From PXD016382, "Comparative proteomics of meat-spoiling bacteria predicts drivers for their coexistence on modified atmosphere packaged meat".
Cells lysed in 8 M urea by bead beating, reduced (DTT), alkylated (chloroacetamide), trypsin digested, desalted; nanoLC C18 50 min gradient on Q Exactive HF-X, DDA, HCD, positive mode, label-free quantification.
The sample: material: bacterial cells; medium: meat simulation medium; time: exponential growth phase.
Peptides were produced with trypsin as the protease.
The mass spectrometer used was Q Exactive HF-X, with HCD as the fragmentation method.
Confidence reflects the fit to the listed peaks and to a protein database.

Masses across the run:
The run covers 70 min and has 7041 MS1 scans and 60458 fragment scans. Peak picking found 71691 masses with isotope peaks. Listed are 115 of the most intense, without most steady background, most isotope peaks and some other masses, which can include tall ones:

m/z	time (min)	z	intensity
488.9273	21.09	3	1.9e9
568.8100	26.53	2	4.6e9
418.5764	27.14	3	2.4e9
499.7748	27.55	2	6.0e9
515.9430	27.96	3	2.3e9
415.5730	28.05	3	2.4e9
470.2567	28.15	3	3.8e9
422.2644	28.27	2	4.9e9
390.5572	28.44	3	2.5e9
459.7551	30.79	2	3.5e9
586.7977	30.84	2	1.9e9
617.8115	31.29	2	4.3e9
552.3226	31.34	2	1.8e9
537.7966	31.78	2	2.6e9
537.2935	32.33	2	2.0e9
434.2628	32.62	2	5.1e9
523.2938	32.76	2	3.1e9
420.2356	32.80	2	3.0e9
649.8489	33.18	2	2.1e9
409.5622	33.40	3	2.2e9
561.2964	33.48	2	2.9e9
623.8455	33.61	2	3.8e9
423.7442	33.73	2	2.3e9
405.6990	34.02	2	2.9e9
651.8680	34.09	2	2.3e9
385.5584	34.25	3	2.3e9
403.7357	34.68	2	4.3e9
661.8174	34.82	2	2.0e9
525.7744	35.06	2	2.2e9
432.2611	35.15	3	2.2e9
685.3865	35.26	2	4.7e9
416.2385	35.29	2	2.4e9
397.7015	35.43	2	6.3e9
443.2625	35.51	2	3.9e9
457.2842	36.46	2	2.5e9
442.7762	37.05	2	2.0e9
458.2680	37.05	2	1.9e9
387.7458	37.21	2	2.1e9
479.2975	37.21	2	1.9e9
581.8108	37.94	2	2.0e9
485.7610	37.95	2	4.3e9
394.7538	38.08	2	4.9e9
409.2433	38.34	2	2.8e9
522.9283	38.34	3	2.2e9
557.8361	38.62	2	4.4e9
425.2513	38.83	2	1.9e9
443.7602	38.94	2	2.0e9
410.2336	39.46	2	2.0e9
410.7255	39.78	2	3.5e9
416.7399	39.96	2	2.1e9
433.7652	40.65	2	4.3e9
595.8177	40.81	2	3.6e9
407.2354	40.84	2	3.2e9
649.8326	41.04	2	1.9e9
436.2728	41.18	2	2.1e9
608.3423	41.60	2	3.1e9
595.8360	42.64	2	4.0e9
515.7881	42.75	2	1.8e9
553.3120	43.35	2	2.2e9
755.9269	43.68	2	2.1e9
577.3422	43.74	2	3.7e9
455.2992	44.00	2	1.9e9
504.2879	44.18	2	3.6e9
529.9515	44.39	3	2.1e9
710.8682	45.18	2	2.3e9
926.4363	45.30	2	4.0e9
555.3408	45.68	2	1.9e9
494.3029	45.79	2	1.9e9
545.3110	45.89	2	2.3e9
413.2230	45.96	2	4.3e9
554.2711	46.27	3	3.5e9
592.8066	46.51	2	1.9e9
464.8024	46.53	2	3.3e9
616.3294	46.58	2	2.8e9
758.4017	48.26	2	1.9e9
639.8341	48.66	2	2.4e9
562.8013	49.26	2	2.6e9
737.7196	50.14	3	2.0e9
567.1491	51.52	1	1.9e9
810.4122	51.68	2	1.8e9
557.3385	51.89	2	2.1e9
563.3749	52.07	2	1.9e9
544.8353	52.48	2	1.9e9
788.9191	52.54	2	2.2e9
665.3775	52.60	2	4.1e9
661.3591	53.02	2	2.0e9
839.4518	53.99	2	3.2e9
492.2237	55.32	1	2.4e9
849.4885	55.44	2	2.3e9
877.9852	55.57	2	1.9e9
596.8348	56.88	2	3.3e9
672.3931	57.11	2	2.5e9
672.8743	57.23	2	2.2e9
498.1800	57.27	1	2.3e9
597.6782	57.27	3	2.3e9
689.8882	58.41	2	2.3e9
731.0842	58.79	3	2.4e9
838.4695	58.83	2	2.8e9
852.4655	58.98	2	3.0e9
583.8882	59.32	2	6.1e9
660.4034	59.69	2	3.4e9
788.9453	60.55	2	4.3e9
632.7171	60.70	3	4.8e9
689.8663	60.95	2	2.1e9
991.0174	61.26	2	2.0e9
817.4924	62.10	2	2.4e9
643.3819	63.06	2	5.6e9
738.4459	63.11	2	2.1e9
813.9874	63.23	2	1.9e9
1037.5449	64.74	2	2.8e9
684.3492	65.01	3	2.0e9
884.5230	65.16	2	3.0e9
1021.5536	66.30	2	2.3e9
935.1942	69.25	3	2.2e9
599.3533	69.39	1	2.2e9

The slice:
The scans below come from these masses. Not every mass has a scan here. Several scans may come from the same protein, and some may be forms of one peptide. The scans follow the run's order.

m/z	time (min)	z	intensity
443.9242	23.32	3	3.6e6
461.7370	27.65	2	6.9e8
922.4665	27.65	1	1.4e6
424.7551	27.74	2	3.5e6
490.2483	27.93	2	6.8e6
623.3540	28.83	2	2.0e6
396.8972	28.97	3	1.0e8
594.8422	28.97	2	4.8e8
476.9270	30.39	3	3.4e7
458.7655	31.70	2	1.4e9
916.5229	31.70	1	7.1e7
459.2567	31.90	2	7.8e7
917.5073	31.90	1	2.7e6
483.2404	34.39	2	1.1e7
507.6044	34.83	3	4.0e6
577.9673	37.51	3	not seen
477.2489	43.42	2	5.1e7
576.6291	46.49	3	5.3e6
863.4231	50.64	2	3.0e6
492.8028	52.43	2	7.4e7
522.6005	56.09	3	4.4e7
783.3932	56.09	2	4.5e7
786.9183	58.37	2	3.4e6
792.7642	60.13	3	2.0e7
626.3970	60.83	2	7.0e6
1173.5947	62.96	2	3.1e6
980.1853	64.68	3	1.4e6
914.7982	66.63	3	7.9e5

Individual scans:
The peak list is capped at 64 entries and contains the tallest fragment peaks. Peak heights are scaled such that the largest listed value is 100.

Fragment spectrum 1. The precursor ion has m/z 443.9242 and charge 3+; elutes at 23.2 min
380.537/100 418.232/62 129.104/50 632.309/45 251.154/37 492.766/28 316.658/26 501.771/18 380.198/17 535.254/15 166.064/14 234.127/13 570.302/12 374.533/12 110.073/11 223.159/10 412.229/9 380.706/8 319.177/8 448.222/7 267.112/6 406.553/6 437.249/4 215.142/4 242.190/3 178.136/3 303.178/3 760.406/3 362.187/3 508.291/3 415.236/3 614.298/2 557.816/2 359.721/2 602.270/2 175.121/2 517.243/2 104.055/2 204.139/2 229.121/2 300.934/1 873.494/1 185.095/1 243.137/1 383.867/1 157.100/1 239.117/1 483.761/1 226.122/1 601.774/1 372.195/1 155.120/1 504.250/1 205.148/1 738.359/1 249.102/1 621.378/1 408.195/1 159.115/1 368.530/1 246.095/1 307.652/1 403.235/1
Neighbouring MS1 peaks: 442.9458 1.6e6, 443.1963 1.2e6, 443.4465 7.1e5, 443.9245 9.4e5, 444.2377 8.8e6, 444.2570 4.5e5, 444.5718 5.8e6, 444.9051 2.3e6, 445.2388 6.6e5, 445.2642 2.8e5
Top candidate: SKVEIETKPNGK
ID confidence: 60%
Runners-up: n/a
Assigned peaks:
* 415.24 = y4
* 557.82 = y10^2+

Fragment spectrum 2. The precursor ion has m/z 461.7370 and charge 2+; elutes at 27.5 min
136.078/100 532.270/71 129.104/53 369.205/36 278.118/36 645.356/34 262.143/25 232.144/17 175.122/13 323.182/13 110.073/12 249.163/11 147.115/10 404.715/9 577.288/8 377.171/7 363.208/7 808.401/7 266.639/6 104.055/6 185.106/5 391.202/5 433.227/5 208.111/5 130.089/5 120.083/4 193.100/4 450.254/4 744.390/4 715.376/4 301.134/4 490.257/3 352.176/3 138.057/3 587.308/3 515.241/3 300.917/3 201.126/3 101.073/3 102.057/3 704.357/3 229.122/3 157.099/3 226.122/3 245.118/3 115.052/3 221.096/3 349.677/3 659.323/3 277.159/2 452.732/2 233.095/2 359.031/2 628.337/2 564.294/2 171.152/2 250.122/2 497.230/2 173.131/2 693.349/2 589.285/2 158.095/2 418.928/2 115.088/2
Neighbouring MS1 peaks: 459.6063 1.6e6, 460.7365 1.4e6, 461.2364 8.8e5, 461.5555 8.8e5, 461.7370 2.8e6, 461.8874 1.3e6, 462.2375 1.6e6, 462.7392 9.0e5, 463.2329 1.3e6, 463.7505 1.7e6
Top candidate: GGYLYHGR
ID confidence: 99%
Runners-up: n/a
Assigned peaks:
* 110.07 = imm H
* 115.05 = b2
* 136.08 = imm Y
* 158.10 = y1-NH3
* 175.12 = y1
* 193.10 = internal GY-CO
* 221.10 = internal GY
* 232.14 = y2
* 249.16 = internal YL-CO
* 250.12 = a3
* 266.64 = y4^2+
* 277.16 = internal YL
* 278.12 = b3
* 301.13 = internal YH
* 323.18 = y5^2+
* 352.18 = y3-NH3
* 363.21 = a4
* 369.21 = y3
* 391.20 = b4
* 404.72 = y6^2+
* 433.23 = y7^2+
* 452.73 = parent-H2O^2+
* 515.24 = y4-NH3
* 532.27 = y4
* 577.29 = internal YLYH
* 645.36 = y5

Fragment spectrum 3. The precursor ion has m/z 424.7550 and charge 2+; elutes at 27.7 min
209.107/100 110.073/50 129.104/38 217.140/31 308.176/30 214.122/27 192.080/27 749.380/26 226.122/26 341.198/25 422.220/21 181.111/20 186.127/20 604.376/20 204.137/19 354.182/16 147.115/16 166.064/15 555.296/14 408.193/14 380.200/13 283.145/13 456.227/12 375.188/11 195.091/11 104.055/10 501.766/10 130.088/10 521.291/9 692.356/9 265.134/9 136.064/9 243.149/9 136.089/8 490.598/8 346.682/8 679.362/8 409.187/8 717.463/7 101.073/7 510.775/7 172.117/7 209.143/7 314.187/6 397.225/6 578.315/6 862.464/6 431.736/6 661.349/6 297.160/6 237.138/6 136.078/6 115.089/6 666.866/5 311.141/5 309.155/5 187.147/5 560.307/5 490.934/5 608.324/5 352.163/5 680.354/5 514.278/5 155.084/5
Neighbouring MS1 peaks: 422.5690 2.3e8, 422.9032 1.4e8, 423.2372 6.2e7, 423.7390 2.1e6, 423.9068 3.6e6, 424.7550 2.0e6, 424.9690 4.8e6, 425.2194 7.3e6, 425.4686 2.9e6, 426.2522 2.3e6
Top candidate: MITKLDK
ID confidence: 55%
Runners-up: n/a
Assigned peaks:
* 104.06 = imm M
* 130.09 = y1-NH3
* 147.12 = y1
* 217.14 = a2
* 604.38 = y5
* 717.46 = y6

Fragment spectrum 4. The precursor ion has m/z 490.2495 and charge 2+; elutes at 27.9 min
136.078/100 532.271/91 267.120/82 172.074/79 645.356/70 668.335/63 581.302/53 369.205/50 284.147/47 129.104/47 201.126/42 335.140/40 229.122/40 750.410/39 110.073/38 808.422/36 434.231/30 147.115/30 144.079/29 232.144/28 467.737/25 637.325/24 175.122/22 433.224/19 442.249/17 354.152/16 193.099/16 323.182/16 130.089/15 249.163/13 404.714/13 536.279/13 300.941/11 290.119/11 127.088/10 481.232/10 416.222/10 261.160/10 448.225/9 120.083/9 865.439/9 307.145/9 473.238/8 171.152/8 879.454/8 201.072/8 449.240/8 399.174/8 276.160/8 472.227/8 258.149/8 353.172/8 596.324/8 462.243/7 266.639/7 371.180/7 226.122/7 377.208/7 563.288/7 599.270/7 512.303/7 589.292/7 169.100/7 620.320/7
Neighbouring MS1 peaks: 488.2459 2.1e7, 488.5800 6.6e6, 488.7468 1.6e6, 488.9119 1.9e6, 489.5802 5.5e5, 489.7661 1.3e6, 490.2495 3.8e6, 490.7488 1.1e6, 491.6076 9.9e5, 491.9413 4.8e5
Compared with scan 2, the neutral mass is about 57.02 Da heavier. Recurring here: that scan's y2, y3, y4, y4^2+, y5, y5^2+, y6^2+ and y7^2+. Moved by the same mass: scan 2's b2 to 172.07, b3 to 335.14, b4 to 448.23.
Top candidate: [Carbamidomethyl]-GGYLYHGR
ID confidence: 90%
Runners-up: n/a
Assigned peaks:
* 110.07 = imm H
* 136.08 = imm Y
* 144.08 = a2
* 172.07 = b2
* 175.12 = y1
* 232.14 = y2
* 266.64 = y4^2+
* 307.15 = a3
* 323.18 = y5^2+
* 335.14 = b3
* 369.21 = y3
* 404.71 = y6^2+
* 433.22 = y7^2+
* 448.23 = b4
* 532.27 = y4
* 645.36 = y5
* 808.42 = y6
* 865.44 = y7

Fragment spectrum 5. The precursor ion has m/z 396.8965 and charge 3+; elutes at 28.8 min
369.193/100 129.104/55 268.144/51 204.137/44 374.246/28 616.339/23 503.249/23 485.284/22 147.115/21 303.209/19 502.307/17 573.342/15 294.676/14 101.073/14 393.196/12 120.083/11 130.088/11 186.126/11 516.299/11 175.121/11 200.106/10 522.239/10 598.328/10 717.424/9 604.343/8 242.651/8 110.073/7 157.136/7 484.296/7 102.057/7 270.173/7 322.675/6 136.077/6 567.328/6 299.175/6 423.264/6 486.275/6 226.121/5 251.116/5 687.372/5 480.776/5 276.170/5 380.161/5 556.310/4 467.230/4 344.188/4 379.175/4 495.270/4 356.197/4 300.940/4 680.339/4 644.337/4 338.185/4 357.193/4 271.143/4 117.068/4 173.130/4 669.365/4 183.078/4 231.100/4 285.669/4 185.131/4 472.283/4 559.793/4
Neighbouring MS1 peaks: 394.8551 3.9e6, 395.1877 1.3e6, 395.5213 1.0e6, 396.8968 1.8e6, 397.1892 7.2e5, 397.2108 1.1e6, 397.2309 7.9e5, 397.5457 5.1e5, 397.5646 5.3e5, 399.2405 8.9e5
Top candidate: GSKTELAQAVGK
ID confidence: 99%
Runners-up: n/a
Assigned peaks:
* 101.07 = imm Q
* 102.06 = imm E
* 117.07 = a2
* 129.10 = y1-H2O
* 130.09 = y1-NH3
* 147.12 = y1
* 186.13 = y2-H2O
* 204.14 = y2
* 271.14 = internal AQA
* 299.18 = internal QAV
* 303.21 = y3
* 344.19 = b7^2+
* 356.20 = b4-H2O
* 374.25 = y4
* 472.28 = internal KTEL
* 485.28 = y5-NH3
* 502.31 = y5
* 503.25 = b5
* 556.31 = y6-NH3
* 573.34 = y6
* 598.33 = b6-H2O
* 616.34 = b6
* 669.37 = b7-H2O
* 687.37 = b7

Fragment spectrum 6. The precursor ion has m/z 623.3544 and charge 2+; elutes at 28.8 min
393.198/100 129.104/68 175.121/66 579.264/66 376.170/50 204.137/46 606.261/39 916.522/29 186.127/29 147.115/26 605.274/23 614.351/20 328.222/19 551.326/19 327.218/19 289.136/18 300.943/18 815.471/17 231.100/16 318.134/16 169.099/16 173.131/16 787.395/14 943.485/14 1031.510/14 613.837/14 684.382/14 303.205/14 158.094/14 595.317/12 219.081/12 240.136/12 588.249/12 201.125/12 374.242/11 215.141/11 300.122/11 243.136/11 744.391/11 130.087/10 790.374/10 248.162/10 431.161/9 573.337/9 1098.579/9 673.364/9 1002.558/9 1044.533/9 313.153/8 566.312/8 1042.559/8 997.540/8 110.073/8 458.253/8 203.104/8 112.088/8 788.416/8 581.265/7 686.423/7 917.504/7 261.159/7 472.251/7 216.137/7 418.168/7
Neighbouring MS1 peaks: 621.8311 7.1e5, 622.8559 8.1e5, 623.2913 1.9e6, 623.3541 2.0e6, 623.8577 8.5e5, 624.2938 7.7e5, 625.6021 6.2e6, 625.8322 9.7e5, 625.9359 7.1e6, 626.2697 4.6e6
Compared with scan 5, this peptide measures about 57.03 Da heavier. The peaks in common include scan 5's y1, y2, y3, y4 and y6. Shifted by that mass: that scan's b6 to 673.36, b7 to 744.39.
Top candidate: GSK[Carbamidomethyl]TELAQAVGK
ID confidence: 70%
Runners-up: n/a
Assigned peaks:
* 129.10 = y1-H2O
* 130.09 = y1-NH3
* 147.12 = y1
* 186.13 = y2-H2O
* 204.14 = y2
* 303.21 = y3
* 313.15 = b3-NH3
* 374.24 = y4
* 472.25 = b9^2+
* 551.33 = y10^2+
* 573.34 = y6
* 614.35 = parent-H2O^2+
* 673.36 = b6
* 686.42 = y7
* 744.39 = b7
* 815.47 = y8
* 916.52 = y9
* 943.49 = b9
* 1042.56 = b10

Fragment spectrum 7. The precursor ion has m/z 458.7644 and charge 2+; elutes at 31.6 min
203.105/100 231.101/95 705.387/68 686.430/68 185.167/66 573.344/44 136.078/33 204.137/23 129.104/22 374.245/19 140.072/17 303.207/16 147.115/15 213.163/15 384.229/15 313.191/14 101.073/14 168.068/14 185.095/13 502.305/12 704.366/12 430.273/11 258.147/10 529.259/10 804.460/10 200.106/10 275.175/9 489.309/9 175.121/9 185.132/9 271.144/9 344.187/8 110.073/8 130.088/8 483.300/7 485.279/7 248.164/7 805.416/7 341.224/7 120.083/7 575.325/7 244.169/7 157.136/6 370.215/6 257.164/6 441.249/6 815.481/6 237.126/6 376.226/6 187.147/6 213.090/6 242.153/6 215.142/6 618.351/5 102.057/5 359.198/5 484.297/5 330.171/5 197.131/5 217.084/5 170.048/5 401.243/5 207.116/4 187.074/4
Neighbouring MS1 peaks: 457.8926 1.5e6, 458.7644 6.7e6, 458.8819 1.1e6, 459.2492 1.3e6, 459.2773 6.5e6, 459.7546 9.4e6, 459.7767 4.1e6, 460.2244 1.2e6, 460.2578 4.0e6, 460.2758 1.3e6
Relative to scan 5, the neutral mass is about 272.15 Da lighter. Shared peaks include that scan's y1, y2, y3, y4, y5 and y6. Moved by the same mass: scan 5's b5 to 231.10 (b2 here), b6 to 344.19 (b3 here).
Top candidate: TELAQAVGK
ID confidence: 99%
Runners-up: n/a
Assigned peaks:
* 101.07 = imm Q
* 102.06 = imm E
* 129.10 = y1-H2O
* 130.09 = y1-NH3
* 147.12 = y1
* 157.14 = internal LA-CO
* 185.13 = internal LA
* 200.11 = internal AQ
* 203.11 = a2
* 204.14 = y2
* 213.09 = b2-H2O
* 231.10 = b2
* 271.14 = internal AQA
* 303.21 = y3
* 313.19 = internal LAQ
* 344.19 = b3
* 370.22 = internal AQAV
* 374.25 = y4
* 384.23 = internal LAQA
* 485.28 = y5-NH3
* 502.31 = y5
* 573.34 = y6
* 686.43 = y7
* 815.48 = y8

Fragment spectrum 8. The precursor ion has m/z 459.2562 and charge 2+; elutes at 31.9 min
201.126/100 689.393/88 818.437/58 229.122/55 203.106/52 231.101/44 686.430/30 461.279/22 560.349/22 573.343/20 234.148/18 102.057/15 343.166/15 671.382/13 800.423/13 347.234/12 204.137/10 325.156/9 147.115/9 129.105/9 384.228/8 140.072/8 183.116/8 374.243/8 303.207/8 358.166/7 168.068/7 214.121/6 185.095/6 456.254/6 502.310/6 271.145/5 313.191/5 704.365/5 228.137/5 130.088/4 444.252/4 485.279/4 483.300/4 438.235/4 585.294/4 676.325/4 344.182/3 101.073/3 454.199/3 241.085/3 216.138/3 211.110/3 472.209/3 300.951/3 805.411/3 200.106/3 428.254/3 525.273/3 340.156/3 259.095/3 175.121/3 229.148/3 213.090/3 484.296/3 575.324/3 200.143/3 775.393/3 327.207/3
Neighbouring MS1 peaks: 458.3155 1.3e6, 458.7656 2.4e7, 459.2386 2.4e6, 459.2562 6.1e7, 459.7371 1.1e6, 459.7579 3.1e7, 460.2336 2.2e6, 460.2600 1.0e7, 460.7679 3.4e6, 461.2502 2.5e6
Top candidate: VEEVNLSK
ID confidence: 99%
Runners-up: n/a
Assigned peaks:
* 102.06 = imm E
* 129.11 = y1-H2O
* 130.09 = y1-NH3
* 147.12 = y1
* 200.14 = internal NL-CO
* 201.13 = a2
* 211.11 = b2-H2O
* 214.12 = internal VN
* 216.14 = y2-H2O
* 228.14 = internal NL
* 229.12 = b2
* 234.15 = y2
* 241.09 = internal EE-H2O
* 259.10 = internal EE
* 325.16 = internal EVN-H2O
* 327.21 = internal VNL
* 340.16 = b3-H2O
* 343.17 = internal EVN
* 347.23 = y3
* 358.17 = b3
* 444.25 = y4-NH3
* 456.25 = internal EVNL
* 461.28 = y4
* 472.21 = internal EEVN
* 560.35 = y5
* 671.38 = y6-H2O
* 689.39 = y6
* 800.42 = y7-H2O
* 818.44 = y7
Looks chimeric with: TELAQAVGK (2+), giving y2 204.14, b2 231.10, y3 303.21, y4 374.24, y5 502.31, y6 573.34, y7 686.43

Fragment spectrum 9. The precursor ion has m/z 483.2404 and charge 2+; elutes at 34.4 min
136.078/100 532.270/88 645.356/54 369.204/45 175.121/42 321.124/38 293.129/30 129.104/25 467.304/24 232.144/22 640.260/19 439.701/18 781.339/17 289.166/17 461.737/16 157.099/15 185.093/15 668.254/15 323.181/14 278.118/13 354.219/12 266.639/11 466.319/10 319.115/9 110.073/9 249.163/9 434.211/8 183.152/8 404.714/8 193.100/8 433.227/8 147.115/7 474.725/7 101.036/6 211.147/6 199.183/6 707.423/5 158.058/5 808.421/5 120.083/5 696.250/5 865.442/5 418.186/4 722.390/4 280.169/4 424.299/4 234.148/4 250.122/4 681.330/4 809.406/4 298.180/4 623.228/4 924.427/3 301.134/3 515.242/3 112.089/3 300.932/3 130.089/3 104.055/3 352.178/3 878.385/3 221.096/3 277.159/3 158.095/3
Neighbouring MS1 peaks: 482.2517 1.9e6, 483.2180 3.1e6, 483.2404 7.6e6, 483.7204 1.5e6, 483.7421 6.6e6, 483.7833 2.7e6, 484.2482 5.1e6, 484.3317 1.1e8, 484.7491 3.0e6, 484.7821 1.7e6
Relative to scan 4, this peptide measures about 14.02 Da lighter. The peaks in common include that scan's y4, y4^2+, y5, y5^2+, y6, y6^2+, y7 and y7^2+. Moved by the same mass: that scan's b2 to 158.06, b3 to 321.12, b4 to 434.21.
Top candidate: [Carbamyl]-GGYLYHGR
ID confidence: 90%
Runners-up: n/a
Assigned peaks:
* 101.04 = b1
* 110.07 = imm H
* 112.09 = imm R-NH3
* 136.08 = imm Y
* 158.06 = b2
* 158.10 = y1-NH3
* 175.12 = y1
* 193.10 = internal GY-CO
* 221.10 = internal GY
* 232.14 = y2
* 249.16 = internal YL-CO
* 266.64 = y4^2+
* 277.16 = internal YL
* 293.13 = a3
* 301.13 = internal YH
* 321.12 = b3
* 323.18 = y5^2+
* 352.18 = y3-NH3
* 369.20 = y3
* 404.71 = y6^2+
* 433.23 = y7^2+
* 434.21 = b4
* 474.73 = parent-NH3^2+
* 515.24 = y4-NH3
* 532.27 = y4
* 645.36 = y5
* 808.42 = y6
* 865.44 = y7

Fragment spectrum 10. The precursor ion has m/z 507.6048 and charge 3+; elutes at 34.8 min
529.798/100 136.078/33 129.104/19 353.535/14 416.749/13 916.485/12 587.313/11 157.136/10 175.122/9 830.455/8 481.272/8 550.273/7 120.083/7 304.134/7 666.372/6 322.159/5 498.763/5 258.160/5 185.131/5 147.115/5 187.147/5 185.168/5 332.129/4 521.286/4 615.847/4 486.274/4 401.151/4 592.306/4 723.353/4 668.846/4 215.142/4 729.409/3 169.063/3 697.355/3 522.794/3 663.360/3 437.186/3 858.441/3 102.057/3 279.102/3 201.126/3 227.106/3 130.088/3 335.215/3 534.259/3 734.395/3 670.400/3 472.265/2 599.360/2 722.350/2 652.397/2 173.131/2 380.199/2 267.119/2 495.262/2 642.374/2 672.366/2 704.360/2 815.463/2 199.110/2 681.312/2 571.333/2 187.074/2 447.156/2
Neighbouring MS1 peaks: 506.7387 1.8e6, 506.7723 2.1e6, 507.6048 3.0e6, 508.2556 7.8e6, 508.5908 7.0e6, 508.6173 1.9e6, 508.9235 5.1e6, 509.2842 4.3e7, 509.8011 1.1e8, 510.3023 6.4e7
Top candidate: LSDKQSQAILDM[Oxidation]R
ID confidence: 90%
Runners-up: n/a
Assigned peaks:
* 173.13 = a2
* 175.12 = y1
* 201.13 = b2
* 258.16 = y2-CH4SO
* 322.16 = y2
* 437.19 = y3
* 486.27 = b9^2+
* 550.27 = y4
* 599.36 = y5-CH4SO
* 663.36 = y5
* 670.40 = y6-CH4SO
* 704.36 = y12^2+
* 734.40 = y6
* 858.44 = b8

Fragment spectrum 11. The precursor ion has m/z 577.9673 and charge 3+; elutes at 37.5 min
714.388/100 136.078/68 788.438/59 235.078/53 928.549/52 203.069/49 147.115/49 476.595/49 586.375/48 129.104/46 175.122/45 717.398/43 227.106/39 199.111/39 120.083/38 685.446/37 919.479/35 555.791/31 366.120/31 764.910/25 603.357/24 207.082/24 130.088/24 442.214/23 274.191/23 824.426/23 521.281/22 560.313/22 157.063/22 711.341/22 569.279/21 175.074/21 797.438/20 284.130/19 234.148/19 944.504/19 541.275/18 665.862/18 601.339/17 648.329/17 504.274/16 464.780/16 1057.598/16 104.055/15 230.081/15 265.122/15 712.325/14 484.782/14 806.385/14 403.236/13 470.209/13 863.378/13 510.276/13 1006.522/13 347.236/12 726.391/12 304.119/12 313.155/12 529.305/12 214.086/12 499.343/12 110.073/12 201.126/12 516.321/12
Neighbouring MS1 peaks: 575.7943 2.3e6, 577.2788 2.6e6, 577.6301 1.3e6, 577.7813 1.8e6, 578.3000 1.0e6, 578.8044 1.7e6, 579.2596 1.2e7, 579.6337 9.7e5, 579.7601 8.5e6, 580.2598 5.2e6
Top candidate: SDTPEQRVEEVNLSK at M+1
ID confidence: 99%
Runners-up: n/a
Assigned peaks:
* 129.10 = y1-H2O
* 130.09 = y1-NH3
* 147.12 = y1
* 175.07 = a2
* 203.07 = b2
* 234.15 = y2
* 304.12 = b3
* 347.24 = y3
* 476.60 = y12^3+
* 510.28 = y13^3+
* 601.34 = y10^2+
* 665.86 = y11^2+
* 714.39 = y12^2+
* 764.91 = y13^2+

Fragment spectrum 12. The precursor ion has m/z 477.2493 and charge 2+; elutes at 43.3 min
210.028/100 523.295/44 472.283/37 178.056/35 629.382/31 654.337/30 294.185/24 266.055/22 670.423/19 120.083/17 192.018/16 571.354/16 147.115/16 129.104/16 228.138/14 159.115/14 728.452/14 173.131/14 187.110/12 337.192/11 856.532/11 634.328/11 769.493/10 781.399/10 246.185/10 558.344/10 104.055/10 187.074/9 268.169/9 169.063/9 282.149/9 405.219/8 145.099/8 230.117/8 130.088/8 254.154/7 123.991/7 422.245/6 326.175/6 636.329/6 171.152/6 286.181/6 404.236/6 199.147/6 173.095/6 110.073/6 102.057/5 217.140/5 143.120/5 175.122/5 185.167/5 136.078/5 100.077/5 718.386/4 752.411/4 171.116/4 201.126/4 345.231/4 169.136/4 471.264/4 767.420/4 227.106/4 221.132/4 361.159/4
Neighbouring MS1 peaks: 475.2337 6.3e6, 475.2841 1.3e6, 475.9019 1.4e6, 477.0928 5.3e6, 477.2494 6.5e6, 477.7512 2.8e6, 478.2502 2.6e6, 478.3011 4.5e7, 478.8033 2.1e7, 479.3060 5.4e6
Top candidate: EGLMTQFK
ID confidence: 99%
Runners-up: n/a
Assigned peaks:
* 102.06 = a1
* 104.06 = imm M
* 120.08 = imm F
* 129.10 = y1-H2O
* 130.09 = y1-NH3
* 147.12 = y1
* 169.06 = b2-H2O
* 187.07 = b2
* 282.15 = b3-H2O
* 294.19 = y2
* 361.16 = internal MTQ
* 404.24 = y3-H2O
* 405.22 = y3-NH3
* 422.25 = y3
* 523.30 = y4
* 636.33 = y5-H2O
* 654.34 = y5
* 767.42 = y6

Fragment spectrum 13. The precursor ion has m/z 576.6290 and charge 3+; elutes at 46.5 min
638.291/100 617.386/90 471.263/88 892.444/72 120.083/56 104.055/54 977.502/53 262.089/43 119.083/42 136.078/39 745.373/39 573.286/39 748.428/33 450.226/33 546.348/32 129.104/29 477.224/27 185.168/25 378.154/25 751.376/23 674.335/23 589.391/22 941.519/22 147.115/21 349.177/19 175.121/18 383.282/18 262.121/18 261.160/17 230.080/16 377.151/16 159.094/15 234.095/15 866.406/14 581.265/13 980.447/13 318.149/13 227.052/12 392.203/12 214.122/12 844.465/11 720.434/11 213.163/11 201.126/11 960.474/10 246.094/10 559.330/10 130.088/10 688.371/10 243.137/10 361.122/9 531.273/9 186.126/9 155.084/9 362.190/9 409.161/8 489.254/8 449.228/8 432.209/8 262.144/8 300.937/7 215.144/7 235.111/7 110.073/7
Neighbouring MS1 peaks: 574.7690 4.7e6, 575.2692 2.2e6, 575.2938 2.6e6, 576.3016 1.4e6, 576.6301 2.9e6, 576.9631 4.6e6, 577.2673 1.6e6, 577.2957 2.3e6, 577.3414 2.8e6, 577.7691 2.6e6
Top candidate: RILYAMNDLGMTSDK
ID confidence: 99%
Runners-up: n/a
Assigned peaks:
* 104.06 = imm M
* 129.10 = y1-H2O
* 130.09 = y1-NH3
* 136.08 = imm Y
* 147.12 = y1
* 230.08 = internal ND
* 235.11 = internal YA
* 246.09 = internal MN
* 262.14 = y2
* 349.18 = y3
* 361.12 = internal MND
* 383.28 = b3
* 450.23 = y4
* 489.25 = b8^2+
* 546.35 = b4
* 581.27 = y5
* 589.39 = a5
* 617.39 = b5
* 638.29 = y6
* 720.43 = a6
* 748.43 = b6
* 751.38 = y7
* 844.47 = b7-H2O
* 866.41 = y8
* 960.47 = b8-NH3
* 977.50 = b8
* 980.45 = y9

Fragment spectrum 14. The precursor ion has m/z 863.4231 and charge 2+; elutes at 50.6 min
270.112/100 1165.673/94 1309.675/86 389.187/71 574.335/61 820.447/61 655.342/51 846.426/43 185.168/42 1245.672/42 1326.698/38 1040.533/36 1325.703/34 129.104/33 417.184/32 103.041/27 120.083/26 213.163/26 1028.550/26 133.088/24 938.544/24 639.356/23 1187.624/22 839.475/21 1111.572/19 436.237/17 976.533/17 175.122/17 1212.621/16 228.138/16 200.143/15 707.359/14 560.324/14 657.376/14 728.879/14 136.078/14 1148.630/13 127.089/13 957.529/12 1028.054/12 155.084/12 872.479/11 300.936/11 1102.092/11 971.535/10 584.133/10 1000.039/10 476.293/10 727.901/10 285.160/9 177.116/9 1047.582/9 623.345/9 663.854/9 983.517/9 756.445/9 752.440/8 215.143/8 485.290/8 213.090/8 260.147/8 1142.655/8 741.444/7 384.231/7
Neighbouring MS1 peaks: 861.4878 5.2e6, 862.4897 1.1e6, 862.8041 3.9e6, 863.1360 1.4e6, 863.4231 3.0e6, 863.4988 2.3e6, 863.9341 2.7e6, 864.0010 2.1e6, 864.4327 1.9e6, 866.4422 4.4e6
Top candidate: GPDFPTAGYIM[Oxidation]GASGIR
ID confidence: 90%
Runners-up: n/a
Assigned peaks:
* 120.08 = imm F
* 127.09 = a2
* 136.08 = imm Y
* 155.08 = b2
* 175.12 = y1
* 270.11 = b3
* 389.19 = a4
* 417.18 = b4
* 485.29 = y5-H2O
* 560.32 = y6
* 623.35 = y13-CH4SO^2+
* 655.34 = y13^2+
* 707.36 = y7
* 728.88 = y14^2+
* 820.45 = y8
* 976.53 = y10-CH4SO
* 983.52 = y9
* 1040.53 = y10
* 1111.57 = y11
* 1148.63 = y12-CH4SO
* 1212.62 = y12
* 1245.67 = y13-CH4SO
* 1309.68 = y13
Looks chimeric with: VLGNFGGGSVLMKPAAEGSGVTAGGPVR (3+), giving b2 213.16, b4 384.23, y7 657.38, y8 756.45, y11 957.53, y15 1325.70

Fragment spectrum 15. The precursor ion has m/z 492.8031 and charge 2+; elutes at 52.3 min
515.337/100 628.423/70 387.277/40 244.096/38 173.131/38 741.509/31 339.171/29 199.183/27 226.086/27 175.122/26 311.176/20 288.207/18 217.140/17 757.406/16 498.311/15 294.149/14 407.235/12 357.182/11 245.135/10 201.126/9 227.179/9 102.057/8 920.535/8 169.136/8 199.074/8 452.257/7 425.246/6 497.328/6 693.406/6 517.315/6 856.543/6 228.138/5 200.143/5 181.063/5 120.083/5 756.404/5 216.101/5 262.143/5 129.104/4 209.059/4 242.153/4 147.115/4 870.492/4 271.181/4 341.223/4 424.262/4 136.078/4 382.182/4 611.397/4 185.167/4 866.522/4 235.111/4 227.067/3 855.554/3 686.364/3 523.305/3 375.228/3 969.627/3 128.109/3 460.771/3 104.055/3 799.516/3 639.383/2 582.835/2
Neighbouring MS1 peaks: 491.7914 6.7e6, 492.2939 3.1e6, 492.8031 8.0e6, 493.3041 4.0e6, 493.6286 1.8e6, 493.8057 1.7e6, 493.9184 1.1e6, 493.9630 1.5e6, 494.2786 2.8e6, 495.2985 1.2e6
Top candidate: ENLLQVIR
ID confidence: 99%
Runners-up: n/a
Assigned peaks:
* 102.06 = a1
* 175.12 = y1
* 199.18 = internal LL-CO
* 200.14 = internal NL-CO
* 216.10 = a2
* 226.09 = b2-H2O
* 227.07 = b2-NH3
* 227.18 = internal LL
* 228.14 = internal NL
* 242.15 = internal LQ
* 244.10 = b2
* 271.18 = y2-NH3
* 288.21 = y2
* 339.17 = b3-H2O
* 341.22 = internal NLL
* 357.18 = b3
* 387.28 = y3
* 452.26 = b4-H2O
* 497.33 = y4-H2O
* 498.31 = y4-NH3
* 515.34 = y4
* 611.40 = y5-NH3
* 628.42 = y5
* 741.51 = y6
* 855.55 = y7

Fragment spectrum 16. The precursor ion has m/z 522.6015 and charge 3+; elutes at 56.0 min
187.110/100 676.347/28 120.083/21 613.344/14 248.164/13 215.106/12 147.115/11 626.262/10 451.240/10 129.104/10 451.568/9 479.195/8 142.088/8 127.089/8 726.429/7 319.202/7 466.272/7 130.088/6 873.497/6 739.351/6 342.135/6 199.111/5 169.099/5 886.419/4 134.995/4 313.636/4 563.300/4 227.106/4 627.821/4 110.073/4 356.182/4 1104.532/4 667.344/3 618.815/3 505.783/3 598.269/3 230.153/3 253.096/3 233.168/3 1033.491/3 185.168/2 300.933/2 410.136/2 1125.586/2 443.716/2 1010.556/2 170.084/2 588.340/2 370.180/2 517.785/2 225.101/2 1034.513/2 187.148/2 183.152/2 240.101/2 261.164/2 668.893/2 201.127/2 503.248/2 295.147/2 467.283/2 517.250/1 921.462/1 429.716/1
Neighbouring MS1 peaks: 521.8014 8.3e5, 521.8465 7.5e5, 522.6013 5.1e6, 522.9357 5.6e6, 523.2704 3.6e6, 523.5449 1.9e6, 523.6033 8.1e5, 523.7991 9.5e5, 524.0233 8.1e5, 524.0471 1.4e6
Top candidate: DVPEDHFIFFATK
ID confidence: 99%
Runners-up: n/a
Assigned peaks:
* 110.07 = imm H
* 120.08 = imm F
* 129.10 = y1-H2O
* 130.09 = y1-NH3
* 147.12 = y1
* 187.11 = a2
* 199.11 = internal PE-CO
* 215.11 = b2
* 225.10 = internal DH-CO
* 227.11 = internal PE
* 230.15 = y2-H2O
* 233.17 = internal FI-CO
* 248.16 = y2
* 253.10 = internal DH
* 261.16 = internal FI
* 295.15 = internal FF
* 319.20 = y3
* 342.14 = internal PED
* 466.27 = y4
* 479.20 = internal PEDH
* 505.78 = y8^2+
* 563.30 = y9^2+
* 613.34 = y5
* 618.82 = y10-H2O^2+
* 626.26 = internal PEDHF
* 627.82 = y10^2+
* 667.34 = y11-H2O^2+
* 676.35 = y11^2+
* 726.43 = y6
* 739.35 = internal PEDHFI
* 873.50 = y7
* 1010.56 = y8
* 1125.59 = y9

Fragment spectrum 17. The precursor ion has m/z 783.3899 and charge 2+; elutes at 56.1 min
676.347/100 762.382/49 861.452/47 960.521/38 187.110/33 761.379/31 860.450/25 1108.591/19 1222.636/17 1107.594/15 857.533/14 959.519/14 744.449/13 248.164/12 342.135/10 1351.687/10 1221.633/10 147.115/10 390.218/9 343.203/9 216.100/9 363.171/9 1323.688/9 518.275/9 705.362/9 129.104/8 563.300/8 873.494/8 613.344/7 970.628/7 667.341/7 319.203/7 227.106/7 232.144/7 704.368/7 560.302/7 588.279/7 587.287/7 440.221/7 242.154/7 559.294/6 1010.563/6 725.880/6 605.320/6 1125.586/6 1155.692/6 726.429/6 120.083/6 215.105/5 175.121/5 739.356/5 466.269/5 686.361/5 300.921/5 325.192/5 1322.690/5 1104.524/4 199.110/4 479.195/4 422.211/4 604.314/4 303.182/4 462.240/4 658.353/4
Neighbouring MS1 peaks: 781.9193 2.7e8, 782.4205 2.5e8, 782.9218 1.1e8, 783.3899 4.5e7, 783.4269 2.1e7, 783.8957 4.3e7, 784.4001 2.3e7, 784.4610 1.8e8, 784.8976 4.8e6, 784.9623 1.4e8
The same neutral mass as scan 16, at another charge and at about the same time. Shared peaks include scan 16's y4, y5, y6, y7, y8, y9, y9^2+ and y11^2+.
Top candidate: DVPEDHFIFFATK
ID confidence: 90%
Runners-up: n/a
Assigned peaks:
* 120.08 = imm F
* 129.10 = y1-H2O
* 147.12 = y1
* 187.11 = a2
* 215.11 = b2
* 248.16 = y2
* 319.20 = y3
* 342.14 = internal PED
* 466.27 = y4
* 479.20 = internal PEDH
* 563.30 = y9^2+
* 613.34 = y5
* 667.34 = y11-H2O^2+
* 676.35 = y11^2+
* 725.88 = y12^2+
* 726.43 = y6
* 739.36 = internal PEDHFI
* 873.49 = y7
* 1010.56 = y8
* 1125.59 = y9
* 1351.69 = y11

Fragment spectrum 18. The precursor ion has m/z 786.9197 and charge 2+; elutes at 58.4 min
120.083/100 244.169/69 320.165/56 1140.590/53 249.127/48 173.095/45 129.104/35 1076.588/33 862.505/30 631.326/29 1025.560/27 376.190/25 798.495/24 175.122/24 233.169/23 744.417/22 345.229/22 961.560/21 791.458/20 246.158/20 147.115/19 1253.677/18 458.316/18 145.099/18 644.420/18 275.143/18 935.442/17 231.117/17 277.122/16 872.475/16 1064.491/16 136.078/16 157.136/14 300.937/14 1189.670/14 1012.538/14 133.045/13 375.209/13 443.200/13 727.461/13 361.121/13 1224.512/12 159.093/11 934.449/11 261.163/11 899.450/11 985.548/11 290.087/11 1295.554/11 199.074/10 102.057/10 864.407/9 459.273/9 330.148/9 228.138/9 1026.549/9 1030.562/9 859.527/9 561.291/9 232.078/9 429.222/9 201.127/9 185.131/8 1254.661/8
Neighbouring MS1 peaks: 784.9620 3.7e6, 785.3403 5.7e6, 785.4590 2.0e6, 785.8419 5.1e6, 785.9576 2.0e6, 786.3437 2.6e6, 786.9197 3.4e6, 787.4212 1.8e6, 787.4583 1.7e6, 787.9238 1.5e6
Top candidate: TAFLDYAM[Oxidation]SVIVAR
ID confidence: 99%
Runners-up: n/a
Assigned peaks:
* 120.08 = imm F
* 136.08 = imm Y
* 145.10 = a2
* 173.10 = b2
* 175.12 = y1
* 246.16 = y2
* 320.17 = b3
* 345.23 = y3
* 376.19 = internal FLD
* 458.32 = y4
* 644.42 = y6
* 727.46 = y7-CH4SO
* 791.46 = y7
* 798.50 = y8-CH4SO
* 961.56 = y9-CH4SO
* 1025.56 = y9
* 1076.59 = y10-CH4SO
* 1140.59 = y10
* 1189.67 = y11-CH4SO
* 1253.68 = y11

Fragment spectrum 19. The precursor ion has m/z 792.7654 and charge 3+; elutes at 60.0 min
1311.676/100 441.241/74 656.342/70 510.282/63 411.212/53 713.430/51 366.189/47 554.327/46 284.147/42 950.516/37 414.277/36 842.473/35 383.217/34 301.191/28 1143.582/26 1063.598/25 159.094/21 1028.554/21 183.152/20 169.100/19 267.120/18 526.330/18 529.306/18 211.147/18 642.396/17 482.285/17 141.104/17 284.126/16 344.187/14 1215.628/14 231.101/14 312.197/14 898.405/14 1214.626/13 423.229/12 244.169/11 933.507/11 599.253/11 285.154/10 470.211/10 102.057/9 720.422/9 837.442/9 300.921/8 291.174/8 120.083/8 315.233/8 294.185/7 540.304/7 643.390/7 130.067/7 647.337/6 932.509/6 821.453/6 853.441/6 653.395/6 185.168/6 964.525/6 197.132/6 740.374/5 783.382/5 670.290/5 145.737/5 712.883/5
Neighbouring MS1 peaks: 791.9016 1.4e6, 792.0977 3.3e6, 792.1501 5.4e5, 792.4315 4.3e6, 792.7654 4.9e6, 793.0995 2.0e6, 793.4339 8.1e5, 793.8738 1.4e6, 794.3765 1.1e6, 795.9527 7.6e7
Top candidate: no reliable match

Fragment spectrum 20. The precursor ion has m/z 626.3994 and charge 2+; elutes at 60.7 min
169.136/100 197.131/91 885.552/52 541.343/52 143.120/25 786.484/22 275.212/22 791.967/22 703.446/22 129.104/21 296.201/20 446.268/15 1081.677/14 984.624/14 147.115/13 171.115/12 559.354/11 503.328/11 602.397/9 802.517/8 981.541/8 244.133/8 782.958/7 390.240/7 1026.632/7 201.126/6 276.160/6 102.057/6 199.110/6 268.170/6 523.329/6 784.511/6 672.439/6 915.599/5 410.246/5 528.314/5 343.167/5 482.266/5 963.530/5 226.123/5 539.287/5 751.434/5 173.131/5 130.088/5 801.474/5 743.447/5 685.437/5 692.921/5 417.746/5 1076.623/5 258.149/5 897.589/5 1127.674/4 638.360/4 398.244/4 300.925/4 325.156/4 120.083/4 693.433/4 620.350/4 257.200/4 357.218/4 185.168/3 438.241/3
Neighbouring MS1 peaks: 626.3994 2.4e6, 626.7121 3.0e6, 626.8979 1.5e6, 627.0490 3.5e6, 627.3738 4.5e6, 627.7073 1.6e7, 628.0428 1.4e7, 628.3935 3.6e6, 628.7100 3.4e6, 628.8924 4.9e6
Top candidate: GLPVVNLLGIEK
ID confidence: 99%
Runners-up: n/a
Assigned peaks:
* 102.06 = imm E
* 129.10 = y1-H2O
* 130.09 = y1-NH3
* 143.12 = a2
* 147.12 = y1
* 171.12 = b2
* 258.15 = y2-H2O
* 268.17 = b3
* 276.16 = y2
* 296.20 = internal PVV
* 398.24 = internal NLLG
* 410.25 = internal PVVN
* 446.27 = y4
* 523.33 = internal PVVNL
* 541.34 = y10^2+
* 559.35 = y5
* 672.44 = y6
* 693.43 = b7
* 786.48 = y7
* 885.55 = y8
* 984.62 = y9
* 1081.68 = y10

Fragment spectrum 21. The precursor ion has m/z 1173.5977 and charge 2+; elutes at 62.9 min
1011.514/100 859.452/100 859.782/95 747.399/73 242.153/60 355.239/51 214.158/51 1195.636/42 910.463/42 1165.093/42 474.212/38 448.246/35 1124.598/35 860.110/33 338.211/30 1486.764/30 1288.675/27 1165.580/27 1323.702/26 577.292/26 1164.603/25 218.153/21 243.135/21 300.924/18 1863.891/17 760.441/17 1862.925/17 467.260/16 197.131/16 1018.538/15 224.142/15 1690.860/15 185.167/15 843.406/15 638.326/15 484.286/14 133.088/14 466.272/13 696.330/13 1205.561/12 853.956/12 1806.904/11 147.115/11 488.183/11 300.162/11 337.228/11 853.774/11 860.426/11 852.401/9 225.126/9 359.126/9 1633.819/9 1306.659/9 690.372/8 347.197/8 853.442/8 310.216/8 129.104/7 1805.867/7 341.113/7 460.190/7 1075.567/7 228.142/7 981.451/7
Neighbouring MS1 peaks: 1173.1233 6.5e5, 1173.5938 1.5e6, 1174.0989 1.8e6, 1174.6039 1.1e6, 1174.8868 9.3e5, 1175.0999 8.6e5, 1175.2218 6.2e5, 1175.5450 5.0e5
Top candidate: no reliable match

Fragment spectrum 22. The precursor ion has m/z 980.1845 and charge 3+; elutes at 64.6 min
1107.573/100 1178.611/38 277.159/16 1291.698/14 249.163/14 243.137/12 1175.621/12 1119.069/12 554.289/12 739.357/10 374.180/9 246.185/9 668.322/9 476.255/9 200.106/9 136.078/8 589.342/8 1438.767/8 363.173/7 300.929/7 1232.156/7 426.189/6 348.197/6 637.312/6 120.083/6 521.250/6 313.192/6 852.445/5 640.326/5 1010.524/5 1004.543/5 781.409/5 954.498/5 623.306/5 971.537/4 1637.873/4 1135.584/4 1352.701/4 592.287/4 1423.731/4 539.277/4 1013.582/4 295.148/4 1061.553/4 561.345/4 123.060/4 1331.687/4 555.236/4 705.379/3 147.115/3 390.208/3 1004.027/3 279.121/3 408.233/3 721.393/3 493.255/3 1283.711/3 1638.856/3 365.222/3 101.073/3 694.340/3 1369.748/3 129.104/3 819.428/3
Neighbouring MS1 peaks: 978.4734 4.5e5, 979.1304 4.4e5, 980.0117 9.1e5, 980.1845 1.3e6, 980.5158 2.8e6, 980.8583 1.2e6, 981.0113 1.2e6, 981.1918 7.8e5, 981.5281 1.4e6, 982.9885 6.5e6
Top candidate: IYAQLIDDVNGVTLASASNIEKDFDVK
ID confidence: 99%
Runners-up: n/a
Assigned peaks:
* 101.07 = imm Q
* 120.08 = imm F
* 129.10 = y1-H2O
* 136.08 = imm Y
* 147.12 = y1
* 200.11 = internal AQ
* 243.14 = internal IE
* 246.19 = y2
* 249.16 = a2
* 277.16 = b2
* 313.19 = internal AQL
* 348.20 = b3
* 363.17 = internal YAQ
* 476.26 = b4
* 554.29 = y9^2+
* 561.35 = a5
* 589.34 = b5
* 623.31 = y5
* 668.32 = y12-NH3^2+
* 819.43 = y15^2+
* 954.50 = y18^2+
* 1004.03 = y19^2+
* 1061.55 = y20^2+
* 1107.57 = y9
* 1119.07 = y21^2+
* 1175.62 = y22^2+
* 1232.16 = y23^2+
* 1331.69 = y25^2+
* 1352.70 = y12
* 1423.73 = y13
* 1637.87 = y15

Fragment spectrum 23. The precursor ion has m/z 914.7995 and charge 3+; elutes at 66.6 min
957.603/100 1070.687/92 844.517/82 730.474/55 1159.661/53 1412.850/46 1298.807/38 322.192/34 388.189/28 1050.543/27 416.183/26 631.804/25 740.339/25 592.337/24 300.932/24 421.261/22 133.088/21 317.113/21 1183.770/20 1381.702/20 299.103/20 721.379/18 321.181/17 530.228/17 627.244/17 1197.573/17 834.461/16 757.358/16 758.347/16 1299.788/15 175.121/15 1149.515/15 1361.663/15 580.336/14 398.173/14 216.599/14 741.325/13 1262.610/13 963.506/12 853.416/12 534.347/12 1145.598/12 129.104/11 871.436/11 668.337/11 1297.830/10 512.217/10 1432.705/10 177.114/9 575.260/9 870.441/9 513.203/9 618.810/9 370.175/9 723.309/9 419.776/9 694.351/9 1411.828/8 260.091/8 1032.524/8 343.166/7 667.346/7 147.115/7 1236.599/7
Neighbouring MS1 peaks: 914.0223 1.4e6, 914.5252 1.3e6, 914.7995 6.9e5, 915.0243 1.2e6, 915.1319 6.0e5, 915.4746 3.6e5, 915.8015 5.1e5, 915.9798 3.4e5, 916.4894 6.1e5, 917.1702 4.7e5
Top candidate: DKIEEEYQNLVALM[Oxidation]SELEGTLSSK
ID confidence: 99%
Runners-up: n/a
Assigned peaks:
* 129.10 = y1-H2O
* 147.12 = y1
* 321.18 = y3
* 575.26 = b9^2+
* 592.34 = y6
* 631.80 = b10^2+
* 721.38 = y7
* 834.46 = y8
* 963.51 = y9
* 1032.52 = y10-H2O
* 1050.54 = y10
* 1149.52 = b9
* 1197.57 = y11
* 1262.61 = b10
* 1361.66 = b11
* 1381.70 = y13
* 1432.71 = b12

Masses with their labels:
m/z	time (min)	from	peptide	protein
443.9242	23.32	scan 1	SKVEIETKPNGK (uncertain)	gyrA, if the peptide is right
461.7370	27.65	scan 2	GGYLYHGR	rplR
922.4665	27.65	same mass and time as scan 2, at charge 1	GGYLYHGR	rplR
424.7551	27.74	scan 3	MITKLDK (uncertain)	rplR, if the peptide is right
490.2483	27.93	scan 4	[Carbamidomethyl]-GGYLYHGR	rplR
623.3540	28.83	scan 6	GSK[Carbamidomethyl]TELAQAVGK (uncertain)	rplR, if the peptide is right
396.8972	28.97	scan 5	GSKTELAQAVGK	rplR
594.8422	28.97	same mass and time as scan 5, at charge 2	GSKTELAQAVGK	rplR
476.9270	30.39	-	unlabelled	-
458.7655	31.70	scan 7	TELAQAVGK	rplR
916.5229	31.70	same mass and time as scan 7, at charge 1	TELAQAVGK	rplR
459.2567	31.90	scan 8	VEEVNLSK	gyrA
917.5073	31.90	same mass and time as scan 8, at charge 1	VEEVNLSK	gyrA
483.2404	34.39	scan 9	[Carbamyl]-GGYLYHGR	rplR
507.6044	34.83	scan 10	LSDKQSQAILDM[Oxidation]R	gyrA
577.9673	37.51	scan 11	SDTPEQRVEEVNLSK at M+1	gyrA
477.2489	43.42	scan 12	EGLMTQFK	gyrA
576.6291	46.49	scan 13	RILYAMNDLGMTSDK	gyrA
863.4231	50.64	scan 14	GPDFPTAGYIM[Oxidation]GASGIR	gyrA
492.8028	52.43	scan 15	ENLLQVIR	gyrA
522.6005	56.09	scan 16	DVPEDHFIFFATK	gyrA
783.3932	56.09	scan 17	DVPEDHFIFFATK	gyrA
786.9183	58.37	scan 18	TAFLDYAM[Oxidation]SVIVAR	gyrA
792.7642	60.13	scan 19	unlabelled	-
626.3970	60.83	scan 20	GLPVVNLLGIEK	gyrA
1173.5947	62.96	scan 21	unlabelled	-
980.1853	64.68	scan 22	IYAQLIDDVNGVTLASASNIEKDFDVK	rplR
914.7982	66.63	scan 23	DKIEEEYQNLVALM[Oxidation]SELEGTLSSK	gyrA

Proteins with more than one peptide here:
- Scans 2, 4, 5, 7, 9 and 22: 4 peptides of Large ribosomal subunit protein uL18 (rplR, A0A1D2LJI8). These scans cover residues 40-78 and 97-104 of its 119 residues. Scans 3 and 6 may belong here too.
- Scans 8, 10, 11, 12, 13, 14, 15, 16, 17, 18, 20 and 23: 11 peptides of DNA gyrase subunit A (gyrA, A0A2X0Q2P5). These scans cover residues 2-16, 20-33, 48-62, 215-231, 408-428, 438-469, 583-594 and 606-618 of its 847 residues. Scan 1 may belong here too.